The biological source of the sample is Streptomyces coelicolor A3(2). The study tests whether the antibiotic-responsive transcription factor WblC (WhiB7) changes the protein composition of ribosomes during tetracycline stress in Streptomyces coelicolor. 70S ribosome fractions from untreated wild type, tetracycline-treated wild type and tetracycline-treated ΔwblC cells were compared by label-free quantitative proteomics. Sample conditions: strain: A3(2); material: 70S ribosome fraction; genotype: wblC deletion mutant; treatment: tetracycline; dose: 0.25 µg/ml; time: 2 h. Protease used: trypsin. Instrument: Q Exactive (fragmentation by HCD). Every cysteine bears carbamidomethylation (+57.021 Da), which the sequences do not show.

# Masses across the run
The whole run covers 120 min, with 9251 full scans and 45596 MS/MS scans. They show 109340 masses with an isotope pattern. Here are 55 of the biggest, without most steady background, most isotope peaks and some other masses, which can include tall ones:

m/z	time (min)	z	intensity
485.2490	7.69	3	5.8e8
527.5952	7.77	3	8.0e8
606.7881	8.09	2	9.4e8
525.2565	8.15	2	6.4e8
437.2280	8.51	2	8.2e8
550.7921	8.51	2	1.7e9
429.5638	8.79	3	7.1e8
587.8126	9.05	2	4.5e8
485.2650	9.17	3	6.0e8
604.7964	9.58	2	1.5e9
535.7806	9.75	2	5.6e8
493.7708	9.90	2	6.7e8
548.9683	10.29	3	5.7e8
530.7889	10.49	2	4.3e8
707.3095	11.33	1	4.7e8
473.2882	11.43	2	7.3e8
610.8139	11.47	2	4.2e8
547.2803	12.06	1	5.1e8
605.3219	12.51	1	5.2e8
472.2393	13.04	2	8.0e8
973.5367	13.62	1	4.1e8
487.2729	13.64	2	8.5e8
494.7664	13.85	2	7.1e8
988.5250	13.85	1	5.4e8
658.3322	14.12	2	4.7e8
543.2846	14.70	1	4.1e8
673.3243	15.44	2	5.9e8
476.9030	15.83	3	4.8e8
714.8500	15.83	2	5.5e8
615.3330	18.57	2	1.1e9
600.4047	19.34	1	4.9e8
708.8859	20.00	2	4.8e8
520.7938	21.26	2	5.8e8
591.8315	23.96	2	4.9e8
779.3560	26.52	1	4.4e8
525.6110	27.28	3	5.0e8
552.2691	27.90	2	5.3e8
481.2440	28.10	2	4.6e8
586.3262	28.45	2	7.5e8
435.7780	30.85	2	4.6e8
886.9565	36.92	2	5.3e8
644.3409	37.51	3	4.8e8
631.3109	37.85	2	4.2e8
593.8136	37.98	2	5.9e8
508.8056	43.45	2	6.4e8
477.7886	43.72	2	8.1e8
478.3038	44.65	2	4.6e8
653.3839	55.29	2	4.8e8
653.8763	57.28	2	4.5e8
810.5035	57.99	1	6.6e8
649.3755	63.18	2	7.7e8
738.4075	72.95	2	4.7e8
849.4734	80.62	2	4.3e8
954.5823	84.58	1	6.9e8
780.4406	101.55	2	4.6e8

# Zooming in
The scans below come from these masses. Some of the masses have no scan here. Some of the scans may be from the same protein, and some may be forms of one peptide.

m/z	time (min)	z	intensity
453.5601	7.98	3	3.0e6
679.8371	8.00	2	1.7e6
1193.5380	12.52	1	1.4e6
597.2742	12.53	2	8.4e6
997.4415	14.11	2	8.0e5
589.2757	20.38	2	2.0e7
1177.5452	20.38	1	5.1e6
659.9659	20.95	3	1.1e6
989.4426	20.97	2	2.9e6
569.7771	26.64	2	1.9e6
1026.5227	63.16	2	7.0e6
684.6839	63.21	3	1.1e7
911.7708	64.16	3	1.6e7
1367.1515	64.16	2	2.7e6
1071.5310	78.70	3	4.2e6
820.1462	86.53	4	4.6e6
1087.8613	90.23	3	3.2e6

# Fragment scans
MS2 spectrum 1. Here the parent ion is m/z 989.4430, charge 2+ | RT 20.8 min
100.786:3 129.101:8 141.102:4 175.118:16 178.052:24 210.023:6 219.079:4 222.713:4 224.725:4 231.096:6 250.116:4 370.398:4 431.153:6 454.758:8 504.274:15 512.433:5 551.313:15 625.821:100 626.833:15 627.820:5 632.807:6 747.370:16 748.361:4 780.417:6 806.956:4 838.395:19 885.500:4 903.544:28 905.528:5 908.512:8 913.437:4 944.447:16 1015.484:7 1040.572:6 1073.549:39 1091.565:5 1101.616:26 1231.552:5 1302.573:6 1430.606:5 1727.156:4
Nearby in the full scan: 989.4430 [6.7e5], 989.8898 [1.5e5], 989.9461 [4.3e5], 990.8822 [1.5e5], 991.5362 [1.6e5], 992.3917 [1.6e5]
ID: SMTEVQAESAGNAAQQAER
Reliability: probable, 90%
From: ATP-dependent RNA helicase (SCO4096, Q9RKJ0)
Fragment assignments:
* 175.12 = y1
* 944.45 = y9
* 1015.48 = y10
* 1231.55 = y12
* 219.08 = b2
* 431.15 = b4-H2O

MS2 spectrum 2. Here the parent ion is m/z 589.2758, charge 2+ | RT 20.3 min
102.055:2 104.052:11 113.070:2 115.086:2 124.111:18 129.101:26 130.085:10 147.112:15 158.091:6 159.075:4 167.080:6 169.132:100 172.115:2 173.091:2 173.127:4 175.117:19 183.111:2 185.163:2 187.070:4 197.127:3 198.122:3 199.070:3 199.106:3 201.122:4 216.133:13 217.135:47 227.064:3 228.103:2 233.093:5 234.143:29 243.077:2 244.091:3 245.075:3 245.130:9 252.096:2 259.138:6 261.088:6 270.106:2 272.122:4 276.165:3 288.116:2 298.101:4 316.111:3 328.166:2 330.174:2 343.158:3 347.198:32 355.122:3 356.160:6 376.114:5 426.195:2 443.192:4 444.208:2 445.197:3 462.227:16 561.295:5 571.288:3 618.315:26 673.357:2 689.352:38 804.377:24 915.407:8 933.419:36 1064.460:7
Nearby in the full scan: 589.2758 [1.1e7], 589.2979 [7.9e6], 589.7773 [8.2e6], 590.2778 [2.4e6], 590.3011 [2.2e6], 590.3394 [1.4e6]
ID: LMEDAGVDATR
Reliability: confident, 99%
From: ATP-dependent RNA helicase (SCO4096, Q9RKJ0)
Fragment assignments:
* 175.12 = y1
* 276.17 = y2
* 347.20 = y3
* 462.23 = y4
* 561.30 = y5
* 618.32 = y6
* 689.35 = y7
* 804.38 = y8
* 933.42 = y9
* 1064.46 = y10
* 245.13 = b2
* 158.09 = y1-NH3
* 259.14 = y2-NH3
* 330.17 = y3-NH3
* 445.20 = y4-NH3
* 915.41 = y9-H2O
* 356.16 = b3-H2O
* 217.14 = a2
* 159.08 = DA-CO internal
* 173.09 = AT internal
* 187.07 = DA internal
* 227.06 = ED-H2O internal
* 233.09 = ME-CO internal
* 243.08 = ME-H2O internal
* 244.09 = DAG internal
* 245.08 = ED internal
* 261.09 = ME internal
* 270.11 = DAT-H2O internal
* 272.12 = GVD internal
* 288.12 = DAT internal
* 298.10 = EDA-H2O internal
* 316.11 = EDA internal
* 343.16 = DAGV internal
* 376.11 = MED internal
* 102.06 = E immonium
* 104.05 = M immonium

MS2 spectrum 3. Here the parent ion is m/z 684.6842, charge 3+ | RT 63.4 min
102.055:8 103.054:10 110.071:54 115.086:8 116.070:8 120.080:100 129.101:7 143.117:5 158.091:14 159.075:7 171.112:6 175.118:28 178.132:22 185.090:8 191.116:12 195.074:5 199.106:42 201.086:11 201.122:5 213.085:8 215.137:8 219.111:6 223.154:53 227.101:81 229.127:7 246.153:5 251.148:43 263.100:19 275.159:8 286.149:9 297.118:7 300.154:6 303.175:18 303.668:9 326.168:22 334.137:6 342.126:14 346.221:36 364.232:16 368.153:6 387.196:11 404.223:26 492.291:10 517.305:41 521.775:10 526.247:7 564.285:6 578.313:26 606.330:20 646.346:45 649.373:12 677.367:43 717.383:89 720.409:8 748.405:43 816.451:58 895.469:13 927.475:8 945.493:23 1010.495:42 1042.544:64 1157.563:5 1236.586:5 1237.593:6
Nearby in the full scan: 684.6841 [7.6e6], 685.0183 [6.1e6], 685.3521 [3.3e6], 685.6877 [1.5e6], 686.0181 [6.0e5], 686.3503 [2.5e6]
ID: HIIQGGAAFDPEVAEITGAR
Reliability: confident, 99%
From: ATP-dependent RNA helicase (SCO4096, Q9RKJ0)
Fragment assignments:
* 175.12 = y1
* 246.15 = y2
* 303.18 = y3
* 404.22 = y4
* 517.31 = y5
* 646.35 = y6
* 717.38 = y7
* 816.45 = y8
* 945.49 = y9
* 1042.54 = y10
* 521.78 = y10++
* 1157.56 = y11
* 251.15 = b2
* 364.23 = b3
* 492.29 = b4
* 275.16 = b5++
* 606.33 = b6
* 303.67 = b6++
* 677.37 = b7
* 748.41 = b8
* 895.47 = b9
* 1010.50 = b10
* 1236.59 = b12
* 158.09 = y1-NH3
* 229.13 = y2-NH3
* 286.15 = y3-NH3
* 387.20 = y4-NH3
* 927.48 = y9-H2O
* 346.22 = b3-H2O
* 223.15 = a2
* 649.37 = a7
* 720.41 = a8
* 143.12 = VA-CO internal
* 159.08 = TG internal
* 171.11 = VA internal
* 185.09 = DP-CO internal
* 191.12 = AF-CO internal
* 199.11 = PE-CO internal
* 201.09 = AE internal
* 213.09 = DP internal
* 215.14 = IT internal
* 219.11 = AF internal
* 227.10 = PE internal
* 263.10 = FD internal
* 300.15 = EVA internal
* 326.17 = PEV internal
* 334.14 = AFD internal
* 342.13 = DPE internal
* 526.25 = PEVAE internal
* 102.06 = E immonium
* 110.07 = H immonium
* 120.08 = F immonium
* 1237.59 = b12 13C

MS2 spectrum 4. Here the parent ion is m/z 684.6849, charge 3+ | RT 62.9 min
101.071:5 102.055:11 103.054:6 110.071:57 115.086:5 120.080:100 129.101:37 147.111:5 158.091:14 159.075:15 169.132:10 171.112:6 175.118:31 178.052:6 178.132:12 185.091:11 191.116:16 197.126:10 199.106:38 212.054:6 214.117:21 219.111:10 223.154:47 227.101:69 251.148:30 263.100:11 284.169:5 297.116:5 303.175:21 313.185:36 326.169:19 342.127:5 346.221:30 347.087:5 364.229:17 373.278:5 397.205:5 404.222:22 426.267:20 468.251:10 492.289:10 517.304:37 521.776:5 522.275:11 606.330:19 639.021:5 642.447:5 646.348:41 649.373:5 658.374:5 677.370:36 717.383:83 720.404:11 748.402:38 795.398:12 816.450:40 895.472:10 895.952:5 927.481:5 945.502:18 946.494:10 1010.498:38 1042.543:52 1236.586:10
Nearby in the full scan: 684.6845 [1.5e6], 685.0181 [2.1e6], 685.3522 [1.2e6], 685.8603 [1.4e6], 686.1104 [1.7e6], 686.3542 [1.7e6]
Same precursor as scan 3. Shared peaks include scan 3's y4, y5, y6, y7, y8, y9, y10 and y10++.
ID: HIIQGGAAFDPEVAEITGAR
Reliability: confident, 99%
From: ATP-dependent RNA helicase (SCO4096, Q9RKJ0)
Fragment assignments:
* 175.12 = y1
* 303.18 = y3
* 404.22 = y4
* 517.30 = y5
* 646.35 = y6
* 717.38 = y7
* 816.45 = y8
* 945.50 = y9
* 1042.54 = y10
* 521.78 = y10++
* 251.15 = b2
* 364.23 = b3
* 492.29 = b4
* 606.33 = b6
* 677.37 = b7
* 748.40 = b8
* 895.47 = b9
* 1010.50 = b10
* 1236.59 = b12
* 158.09 = y1-NH3
* 927.48 = y9-H2O
* 346.22 = b3-H2O
* 223.15 = a2
* 649.37 = a7
* 720.40 = a8
* 159.08 = TG internal
* 171.11 = VA internal
* 191.12 = AF-CO internal
* 199.11 = PE-CO internal
* 219.11 = AF internal
* 227.10 = PE internal
* 263.10 = FD internal
* 326.17 = PEV internal
* 342.13 = DPE internal
* 397.21 = PEVA internal
* 101.07 = Q immonium
* 102.06 = E immonium
* 110.07 = H immonium
* 120.08 = F immonium

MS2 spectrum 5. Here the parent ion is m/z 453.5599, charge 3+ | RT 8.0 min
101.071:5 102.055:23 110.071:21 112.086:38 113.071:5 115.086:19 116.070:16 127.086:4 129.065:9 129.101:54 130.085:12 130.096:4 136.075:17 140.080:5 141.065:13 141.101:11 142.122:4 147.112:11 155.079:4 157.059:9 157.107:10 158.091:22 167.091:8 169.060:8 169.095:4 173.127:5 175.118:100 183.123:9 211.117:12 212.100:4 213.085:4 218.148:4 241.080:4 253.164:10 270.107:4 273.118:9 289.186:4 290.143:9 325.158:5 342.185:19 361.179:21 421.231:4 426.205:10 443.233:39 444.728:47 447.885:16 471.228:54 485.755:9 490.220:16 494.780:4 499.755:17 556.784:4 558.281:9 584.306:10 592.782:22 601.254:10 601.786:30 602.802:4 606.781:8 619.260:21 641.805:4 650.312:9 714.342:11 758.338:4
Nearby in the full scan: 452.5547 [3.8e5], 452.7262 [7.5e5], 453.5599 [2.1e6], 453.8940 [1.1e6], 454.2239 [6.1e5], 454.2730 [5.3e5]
ID: RANELREEADR
Reliability: confident, 99%
From: ATP-dependent RNA helicase (SCO4096, Q9RKJ0)
Fragment assignments:
* 175.12 = y1
* 290.14 = y2
* 361.18 = y3
* 490.22 = y4
* 619.26 = y5
* 444.73 = y7++
* 601.79 = y10++
* 342.19 = b3
* 471.23 = b4
* 584.31 = b5
* 499.76 = b8++
* 592.78 = b10++
* 157.11 = y1-H2O
* 158.09 = y1-NH3
* 273.12 = y2-NH3
* 601.25 = y5-H2O
* 758.34 = y6-NH3
* 211.12 = b2-NH3
* 325.16 = b3-NH3
* 443.23 = a4
* 447.89 = p-NH3+++
* 102.06 = E immonium
* 112.09 = R-NH3 immonium

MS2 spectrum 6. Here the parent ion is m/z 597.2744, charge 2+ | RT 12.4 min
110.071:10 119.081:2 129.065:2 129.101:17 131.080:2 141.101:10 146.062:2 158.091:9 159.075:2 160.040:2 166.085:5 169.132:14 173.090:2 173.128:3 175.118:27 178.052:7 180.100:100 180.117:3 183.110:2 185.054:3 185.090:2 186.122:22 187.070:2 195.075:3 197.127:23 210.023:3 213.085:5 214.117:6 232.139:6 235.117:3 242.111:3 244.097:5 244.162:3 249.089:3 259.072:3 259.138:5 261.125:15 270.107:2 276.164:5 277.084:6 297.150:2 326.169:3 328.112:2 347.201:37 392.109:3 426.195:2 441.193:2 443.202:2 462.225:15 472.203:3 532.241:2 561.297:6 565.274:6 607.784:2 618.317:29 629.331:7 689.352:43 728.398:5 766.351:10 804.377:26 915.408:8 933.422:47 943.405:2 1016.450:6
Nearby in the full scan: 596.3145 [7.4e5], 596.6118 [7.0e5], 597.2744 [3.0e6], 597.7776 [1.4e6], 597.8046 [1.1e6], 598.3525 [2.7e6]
Against scan 2, this peptide measures about 16.00 Da heavier. The peaks in common include scan 2's y2, y3, y4, y5, y6, y7, y8 and y9. Moved by the same mass: that scan's b2 to 261.13.
ID: LM[Oxidation]EDAGVDATR
Reliability: confident, 99%
From: ATP-dependent RNA helicase (SCO4096, Q9RKJ0)
Fragment assignments:
* 175.12 = y1
* 276.16 = y2
* 347.20 = y3
* 462.23 = y4
* 561.30 = y5
* 618.32 = y6
* 689.35 = y7
* 804.38 = y8
* 933.42 = y9
* 261.13 = b2
* 158.09 = y1-NH3
* 259.14 = y2-NH3
* 915.41 = y9-H2O
* 1016.45 = y10-CH4SO
* 197.13 = b2-CH4SO
* 326.17 = b3-CH4SO
* 441.19 = b4-CH4SO
* 565.27 = p-CH4SO++
* 129.07 = AG internal
* 159.08 = DA-CO internal
* 173.09 = AT internal
* 187.07 = DA internal
* 249.09 = M[Oxidation]E-CO internal
* 259.07 = M[Oxidation]E-H2O internal
* 277.08 = M[Oxidation]E internal
* 392.11 = M[Oxidation]ED internal

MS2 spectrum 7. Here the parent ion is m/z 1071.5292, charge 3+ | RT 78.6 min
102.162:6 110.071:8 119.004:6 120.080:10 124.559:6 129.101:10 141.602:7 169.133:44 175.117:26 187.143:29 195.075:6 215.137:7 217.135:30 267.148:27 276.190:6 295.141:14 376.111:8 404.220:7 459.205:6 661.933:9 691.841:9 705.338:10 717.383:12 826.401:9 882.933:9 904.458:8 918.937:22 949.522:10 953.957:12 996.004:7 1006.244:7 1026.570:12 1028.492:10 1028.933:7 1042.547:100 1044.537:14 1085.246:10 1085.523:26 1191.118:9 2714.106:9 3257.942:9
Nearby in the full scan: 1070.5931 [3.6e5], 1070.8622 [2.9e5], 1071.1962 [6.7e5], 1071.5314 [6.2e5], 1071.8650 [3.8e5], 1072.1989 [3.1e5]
ID: LMEDAGVDATRHIIQGGAAFDPEVAEITGAR as its M+2 isotope
Reliability: possible, 40%
Runners-up: LMEDAGVDATRHIIQ[Deamidated]GGAAFDPEVAEITGAR as its M+1 isotope (unlikely, 20%)
From: ATP-dependent RNA helicase (SCO4096, Q9RKJ0), if the peptide is right
Fragment assignments for the leading candidate:
* 175.12 = y1
* 404.22 = y4
* 717.38 = y7
* 1042.55 = y10
* 705.34 = b13++
* 882.93 = b17++
* 953.96 = b19++
* 217.14 = a2
* 376.11 = MED internal
* 110.07 = H immonium
* 120.08 = F immonium

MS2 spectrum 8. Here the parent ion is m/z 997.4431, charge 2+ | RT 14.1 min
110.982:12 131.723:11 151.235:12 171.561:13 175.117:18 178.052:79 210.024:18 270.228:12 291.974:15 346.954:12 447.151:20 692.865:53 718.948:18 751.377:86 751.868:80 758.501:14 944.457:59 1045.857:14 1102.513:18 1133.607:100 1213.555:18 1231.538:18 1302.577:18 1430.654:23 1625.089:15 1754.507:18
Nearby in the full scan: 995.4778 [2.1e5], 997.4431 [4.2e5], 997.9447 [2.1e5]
ID: SM[Oxidation]TEVQAESAGNAAQQAER
Reliability: possible, 60%
From: ATP-dependent RNA helicase (SCO4096, Q9RKJ0), if the peptide is right
Fragment assignments:
* 175.12 = y1
* 944.46 = y9
* 1102.51 = y11
* 1430.65 = y14
* 1213.56 = y12-H2O
* 447.15 = b4-H2O

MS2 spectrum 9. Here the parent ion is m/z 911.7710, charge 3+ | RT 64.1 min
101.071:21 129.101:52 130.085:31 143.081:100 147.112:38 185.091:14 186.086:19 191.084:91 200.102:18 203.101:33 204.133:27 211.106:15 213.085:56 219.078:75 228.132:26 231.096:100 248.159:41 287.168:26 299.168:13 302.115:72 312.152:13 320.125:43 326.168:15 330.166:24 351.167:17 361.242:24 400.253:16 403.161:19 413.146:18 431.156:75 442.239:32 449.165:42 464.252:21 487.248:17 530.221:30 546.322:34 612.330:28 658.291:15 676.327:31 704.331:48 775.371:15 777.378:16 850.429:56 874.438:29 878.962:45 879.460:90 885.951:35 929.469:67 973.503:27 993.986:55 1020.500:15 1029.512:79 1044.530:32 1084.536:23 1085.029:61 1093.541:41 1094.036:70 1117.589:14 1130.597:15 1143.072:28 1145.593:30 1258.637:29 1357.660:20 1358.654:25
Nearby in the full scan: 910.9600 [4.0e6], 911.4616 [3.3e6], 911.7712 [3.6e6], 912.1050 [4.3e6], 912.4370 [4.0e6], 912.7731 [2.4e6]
ID: SMTEVQAESAGNAAQQAEREVGQLTK
Reliability: confident, 99%
From: ATP-dependent RNA helicase (SCO4096, Q9RKJ0)
Fragment assignments:
* 147.11 = y1
* 248.16 = y2
* 361.24 = y3
* 546.32 = y5
* 1130.60 = y10
* 850.43 = y16++
* 885.95 = y17++
* 929.47 = y18++
* 993.99 = y19++
* 1029.51 = y20++
* 1093.54 = y21++
* 1143.07 = y22++
* 219.08 = b2
* 320.13 = b3
* 449.17 = b4
* 129.10 = y1-H2O
* 130.09 = y1-NH3
* 1020.50 = y20-H2O++
* 1084.54 = y21-H2O++
* 1085.03 = y21-NH3++
* 302.12 = b3-H2O
* 431.16 = b4-H2O
* 530.22 = b5-H2O
* 658.29 = b6-H2O
* 191.08 = a2
* 143.08 = AA internal
* 186.09 = NA internal
* 200.10 = QA internal
* 203.10 = TE-CO internal
* 213.09 = TE-H2O internal
* 228.13 = VQ internal
* 231.10 = TE internal
* 299.17 = VQA internal
* 312.15 = TEV-H2O internal
* 330.17 = TEV internal
* 101.07 = Q immonium
* 1094.04 = y21++ 13C
Likely also present: GRLDFDAVVATPDLM[Oxidation]GK (2+, m/z 910.96): y2 204.13, y3 351.17, b4 442.24, y4 464.25, y6 676.33, b6 704.33, b7 775.37, y7 777.38, b8 874.44, b9 973.50, y11 1117.59, b11 1145.59, b13 1357.66

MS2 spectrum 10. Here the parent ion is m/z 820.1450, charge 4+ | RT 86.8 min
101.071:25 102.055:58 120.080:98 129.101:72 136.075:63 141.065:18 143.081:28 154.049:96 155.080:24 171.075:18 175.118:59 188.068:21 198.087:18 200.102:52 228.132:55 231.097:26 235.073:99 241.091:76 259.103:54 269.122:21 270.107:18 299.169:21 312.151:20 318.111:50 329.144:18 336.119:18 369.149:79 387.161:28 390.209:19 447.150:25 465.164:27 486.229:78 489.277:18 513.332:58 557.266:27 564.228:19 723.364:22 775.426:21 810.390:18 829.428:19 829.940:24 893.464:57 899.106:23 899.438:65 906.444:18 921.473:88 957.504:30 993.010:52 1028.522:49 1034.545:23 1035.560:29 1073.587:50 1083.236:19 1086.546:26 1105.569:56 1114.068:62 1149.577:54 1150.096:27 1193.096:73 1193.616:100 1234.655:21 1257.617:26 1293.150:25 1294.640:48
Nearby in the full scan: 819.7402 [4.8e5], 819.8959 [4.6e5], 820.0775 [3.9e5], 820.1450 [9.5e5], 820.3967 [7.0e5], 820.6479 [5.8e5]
ID: SM[Oxidation]TEVQAESAGNAAQQAEREVGQLTKELER as its M+1 isotope
Reliability: confident, 98%
From: ATP-dependent RNA helicase (SCO4096, Q9RKJ0)
Fragment assignments:
* 175.12 = y1
* 775.43 = y6
* 1073.59 = y9
* 829.43 = y14++
* 893.46 = y15++
* 957.50 = y16++
* 993.01 = y17++
* 1028.52 = y18++
* 1114.07 = y20++
* 1149.58 = y21++
* 1193.10 = y22++
* 1257.62 = y23++
* 1293.15 = y24++
* 235.07 = b2
* 336.12 = b3
* 465.16 = b4
* 564.23 = b5
* 1105.57 = y20-NH3++
* 171.08 = b2-CH4SO
* 318.11 = b3-H2O
* 447.15 = b4-H2O
* 299.17 = VQA internal
* 329.14 = QAE internal
* 486.23 = AERE internal
* 101.07 = Q immonium
* 102.06 = E immonium

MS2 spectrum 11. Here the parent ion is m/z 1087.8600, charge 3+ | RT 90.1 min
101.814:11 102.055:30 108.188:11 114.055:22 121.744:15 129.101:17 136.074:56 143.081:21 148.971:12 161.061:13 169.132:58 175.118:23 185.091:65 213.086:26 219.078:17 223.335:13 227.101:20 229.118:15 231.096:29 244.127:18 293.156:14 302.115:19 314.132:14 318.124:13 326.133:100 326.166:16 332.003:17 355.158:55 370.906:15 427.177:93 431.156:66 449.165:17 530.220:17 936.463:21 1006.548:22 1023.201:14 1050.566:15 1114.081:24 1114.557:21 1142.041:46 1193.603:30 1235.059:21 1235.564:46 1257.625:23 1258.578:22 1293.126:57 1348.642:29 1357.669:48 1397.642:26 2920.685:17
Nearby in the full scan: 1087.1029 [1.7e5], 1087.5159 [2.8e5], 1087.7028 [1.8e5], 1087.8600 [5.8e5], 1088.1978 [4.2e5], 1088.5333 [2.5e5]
ID: SMTEVQAESAGNAAQQAEREVGQLTKELER as its M+1 isotope
Reliability: possible, 45%
Runners-up: SMTEVQ[Deamidated]AESAGNAAQQAEREVGQLTKELER (unlikely, 10%)
From: ATP-dependent RNA helicase (SCO4096, Q9RKJ0), if the peptide is right
Fragment assignments for the leading candidate:
* 175.12 = y1
* 1114.08 = y20++
* 1257.63 = y23++
* 1293.13 = y24++
* 219.08 = b2
* 449.17 = b4
* 1348.64 = y25-NH3++
* 302.12 = b3-H2O
* 431.16 = b4-H2O
* 530.22 = b5-H2O
* 1235.06 = b24-NH3++
* 102.06 = E immonium
* 1235.56 = b24-NH3++ 13C

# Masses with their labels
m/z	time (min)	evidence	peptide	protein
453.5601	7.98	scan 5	RANELREEADR	ATP-dependent RNA helicase (Q9RKJ0)
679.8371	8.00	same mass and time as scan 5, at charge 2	RANELREEADR	ATP-dependent RNA helicase (Q9RKJ0)
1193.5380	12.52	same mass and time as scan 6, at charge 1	LM[Oxidation]EDAGVDATR	ATP-dependent RNA helicase (Q9RKJ0)
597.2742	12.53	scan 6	LM[Oxidation]EDAGVDATR	ATP-dependent RNA helicase (Q9RKJ0)
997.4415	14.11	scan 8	SM[Oxidation]TEVQAESAGNAAQQAER (uncertain)	ATP-dependent RNA helicase (Q9RKJ0), if the peptide is right
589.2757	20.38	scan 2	LMEDAGVDATR	ATP-dependent RNA helicase (Q9RKJ0)
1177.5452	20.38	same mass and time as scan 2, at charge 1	LMEDAGVDATR	ATP-dependent RNA helicase (Q9RKJ0)
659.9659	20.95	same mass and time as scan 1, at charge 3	SMTEVQAESAGNAAQQAER	ATP-dependent RNA helicase (Q9RKJ0)
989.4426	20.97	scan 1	SMTEVQAESAGNAAQQAER	ATP-dependent RNA helicase (Q9RKJ0)
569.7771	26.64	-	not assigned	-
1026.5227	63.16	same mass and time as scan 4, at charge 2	HIIQGGAAFDPEVAEITGAR	ATP-dependent RNA helicase (Q9RKJ0)
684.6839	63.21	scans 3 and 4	HIIQGGAAFDPEVAEITGAR	ATP-dependent RNA helicase (Q9RKJ0)
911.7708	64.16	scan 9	SMTEVQAESAGNAAQQAEREVGQLTK	ATP-dependent RNA helicase (Q9RKJ0)
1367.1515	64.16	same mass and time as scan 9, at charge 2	SMTEVQAESAGNAAQQAEREVGQLTK	ATP-dependent RNA helicase (Q9RKJ0)
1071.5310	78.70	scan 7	LMEDAGVDATRHIIQGGAAFDPEVAEITGAR as its M+2 isotope (only a guess)	ATP-dependent RNA helicase (Q9RKJ0), if the peptide is right
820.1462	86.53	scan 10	SM[Oxidation]TEVQAESAGNAAQQAEREVGQLTKELER as its M+1 isotope	ATP-dependent RNA helicase (Q9RKJ0)
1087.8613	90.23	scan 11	SMTEVQAESAGNAAQQAEREVGQLTKELER as its M+1 isotope (only a guess)	ATP-dependent RNA helicase (Q9RKJ0), if the peptide is right

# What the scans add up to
- Scans 1, 2, 3, 4, 5, 6, 9 and 10: 6 peptides of ATP-dependent RNA helicase (SCO4096, Q9RKJ0). These scans cover residues 415-475 and 479-489 of its 740 residues. Scans 7, 8 and 11 may belong here too.